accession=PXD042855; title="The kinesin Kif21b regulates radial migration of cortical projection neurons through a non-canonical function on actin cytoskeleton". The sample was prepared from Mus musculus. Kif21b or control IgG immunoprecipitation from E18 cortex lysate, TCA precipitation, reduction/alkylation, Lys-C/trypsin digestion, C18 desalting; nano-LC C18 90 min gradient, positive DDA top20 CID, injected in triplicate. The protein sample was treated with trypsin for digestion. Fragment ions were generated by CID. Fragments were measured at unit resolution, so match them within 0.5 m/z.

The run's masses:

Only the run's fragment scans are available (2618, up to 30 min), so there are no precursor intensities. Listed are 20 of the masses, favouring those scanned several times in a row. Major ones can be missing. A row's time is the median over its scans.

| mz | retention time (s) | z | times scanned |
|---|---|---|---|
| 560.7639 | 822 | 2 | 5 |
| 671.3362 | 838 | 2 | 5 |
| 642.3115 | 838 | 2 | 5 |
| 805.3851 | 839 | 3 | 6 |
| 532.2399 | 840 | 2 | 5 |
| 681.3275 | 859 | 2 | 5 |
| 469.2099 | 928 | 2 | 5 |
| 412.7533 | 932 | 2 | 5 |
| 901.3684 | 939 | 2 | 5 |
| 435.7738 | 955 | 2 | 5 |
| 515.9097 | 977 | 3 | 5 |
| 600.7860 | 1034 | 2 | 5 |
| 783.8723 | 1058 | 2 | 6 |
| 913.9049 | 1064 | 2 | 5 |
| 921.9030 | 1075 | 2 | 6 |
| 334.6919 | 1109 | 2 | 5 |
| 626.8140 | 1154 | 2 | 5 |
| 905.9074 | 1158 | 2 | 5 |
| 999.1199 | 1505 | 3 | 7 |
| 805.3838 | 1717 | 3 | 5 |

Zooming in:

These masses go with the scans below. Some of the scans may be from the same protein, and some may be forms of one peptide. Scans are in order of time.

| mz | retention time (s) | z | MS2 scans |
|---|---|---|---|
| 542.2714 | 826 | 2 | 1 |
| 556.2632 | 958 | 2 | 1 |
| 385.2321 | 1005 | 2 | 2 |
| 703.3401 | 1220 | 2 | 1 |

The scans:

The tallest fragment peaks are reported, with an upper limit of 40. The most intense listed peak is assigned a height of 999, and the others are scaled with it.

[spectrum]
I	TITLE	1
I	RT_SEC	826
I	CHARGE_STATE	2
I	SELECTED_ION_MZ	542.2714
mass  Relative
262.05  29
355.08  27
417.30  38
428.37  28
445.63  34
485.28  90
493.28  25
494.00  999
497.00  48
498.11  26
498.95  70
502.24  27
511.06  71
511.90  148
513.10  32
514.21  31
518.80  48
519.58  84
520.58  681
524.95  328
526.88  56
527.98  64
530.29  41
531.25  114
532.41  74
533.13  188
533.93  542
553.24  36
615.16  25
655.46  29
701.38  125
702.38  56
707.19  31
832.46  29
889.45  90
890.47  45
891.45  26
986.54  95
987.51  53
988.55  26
Assigned peaks:
y_3: 417.30
y_4: 531.25
y_6: 701.38
y_7: 832.46
y_8: 889.45
y_9: 986.54
y_9^2: 494.00
b_6: 553.24
prec-H2O^2: 533.13
y_6 iso1: 702.38
y_8 iso1: 890.47
y_9 iso1: 987.51
Likeliest peptide: PPGMGLNQNR, probability 99%

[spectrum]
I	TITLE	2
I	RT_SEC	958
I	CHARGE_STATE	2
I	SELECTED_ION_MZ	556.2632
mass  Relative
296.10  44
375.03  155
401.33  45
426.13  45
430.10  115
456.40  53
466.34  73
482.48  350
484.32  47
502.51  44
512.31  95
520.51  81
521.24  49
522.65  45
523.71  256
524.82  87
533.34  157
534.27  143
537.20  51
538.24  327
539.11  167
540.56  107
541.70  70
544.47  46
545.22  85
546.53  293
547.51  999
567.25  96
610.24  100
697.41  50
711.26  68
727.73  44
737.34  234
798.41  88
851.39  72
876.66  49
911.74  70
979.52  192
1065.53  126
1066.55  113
Assigned peaks:
y_3: 375.03
y_5: 545.22
b_6: 567.25
b_8: 737.34
b_9: 851.39
b_10: 979.52
prec-H2O^2: 547.51
Likeliest peptide: SPPPGMGLNQN, probability 65%; else another sequence or form, probability 35%

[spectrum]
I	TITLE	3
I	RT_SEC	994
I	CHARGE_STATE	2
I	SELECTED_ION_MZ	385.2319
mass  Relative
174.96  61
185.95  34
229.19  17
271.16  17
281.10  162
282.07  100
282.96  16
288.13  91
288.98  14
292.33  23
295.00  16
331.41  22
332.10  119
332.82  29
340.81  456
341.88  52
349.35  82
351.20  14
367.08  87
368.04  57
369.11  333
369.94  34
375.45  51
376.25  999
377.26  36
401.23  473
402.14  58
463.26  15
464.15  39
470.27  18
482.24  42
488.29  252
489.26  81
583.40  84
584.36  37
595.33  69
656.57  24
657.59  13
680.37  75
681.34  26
Assigned peaks:
y_3: 369.11
y_4: 482.24
b_3: 288.13
b_4: 401.23
y_3-H2O: 351.20
prec-H2O^2: 376.25
y_3 iso1: 369.94
b_4 iso1: 402.14
Likeliest peptide: SSILPPR, probability 95%

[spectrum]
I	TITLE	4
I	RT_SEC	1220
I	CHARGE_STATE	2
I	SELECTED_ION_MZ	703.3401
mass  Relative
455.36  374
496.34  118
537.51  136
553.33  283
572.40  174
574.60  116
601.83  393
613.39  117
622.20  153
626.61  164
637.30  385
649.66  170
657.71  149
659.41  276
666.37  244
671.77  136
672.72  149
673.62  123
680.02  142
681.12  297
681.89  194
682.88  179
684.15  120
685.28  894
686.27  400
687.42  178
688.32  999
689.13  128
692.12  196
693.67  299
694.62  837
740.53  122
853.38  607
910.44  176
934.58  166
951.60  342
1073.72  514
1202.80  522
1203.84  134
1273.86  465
Assigned peaks:
y_4: 496.34
y_5: 553.33
y_6: 666.37
y_11: 951.60
b_4: 455.36
b_7: 626.61
b_9: 740.53
b_10: 853.38
b_11: 910.44
b_12: 1073.72
b_13: 1202.80
b_14: 1273.86
y_11-NH3: 934.58
prec-H2O^2: 694.62
b_13 iso1: 1203.84
Likeliest peptide: FPPLGGGGGIGYEAN, probability 99%

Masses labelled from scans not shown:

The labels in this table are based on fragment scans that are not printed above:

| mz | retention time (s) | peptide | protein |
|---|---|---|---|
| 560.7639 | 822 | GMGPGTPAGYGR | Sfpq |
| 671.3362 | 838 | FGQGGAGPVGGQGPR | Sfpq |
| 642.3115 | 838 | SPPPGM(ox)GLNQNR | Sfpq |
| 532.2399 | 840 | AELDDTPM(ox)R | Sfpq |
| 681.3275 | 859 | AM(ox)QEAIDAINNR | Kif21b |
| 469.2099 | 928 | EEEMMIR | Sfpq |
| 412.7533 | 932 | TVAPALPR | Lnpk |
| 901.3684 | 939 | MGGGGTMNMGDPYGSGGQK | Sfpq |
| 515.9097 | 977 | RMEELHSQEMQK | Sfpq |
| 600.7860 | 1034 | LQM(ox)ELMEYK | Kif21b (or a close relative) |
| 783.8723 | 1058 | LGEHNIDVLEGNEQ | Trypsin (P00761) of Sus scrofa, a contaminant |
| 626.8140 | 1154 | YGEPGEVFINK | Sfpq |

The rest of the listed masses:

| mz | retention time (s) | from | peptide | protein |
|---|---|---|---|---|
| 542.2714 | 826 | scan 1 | PPGMGLNQNR | Sfpq |
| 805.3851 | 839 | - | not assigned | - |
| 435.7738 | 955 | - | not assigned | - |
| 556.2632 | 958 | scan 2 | SPPPGMGLNQN (uncertain) | Sfpq, if the peptide is right |
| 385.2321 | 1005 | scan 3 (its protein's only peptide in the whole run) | SSILPPR | Map2 (rests on one peptide) |
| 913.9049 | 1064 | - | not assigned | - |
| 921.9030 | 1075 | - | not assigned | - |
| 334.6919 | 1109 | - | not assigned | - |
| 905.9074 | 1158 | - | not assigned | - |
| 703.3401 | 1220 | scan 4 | FPPLGGGGGIGYEAN | Sfpq |
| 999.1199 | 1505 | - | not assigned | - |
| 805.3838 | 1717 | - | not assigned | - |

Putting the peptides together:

- Scans 1 and 4: 2 peptides of Splicing factor, proline- and glutamine-rich (Sfpq, Q8VIJ6). These scans cover residues 35-44 and 623-637 of its 699 residues. Scan 2 may belong here too.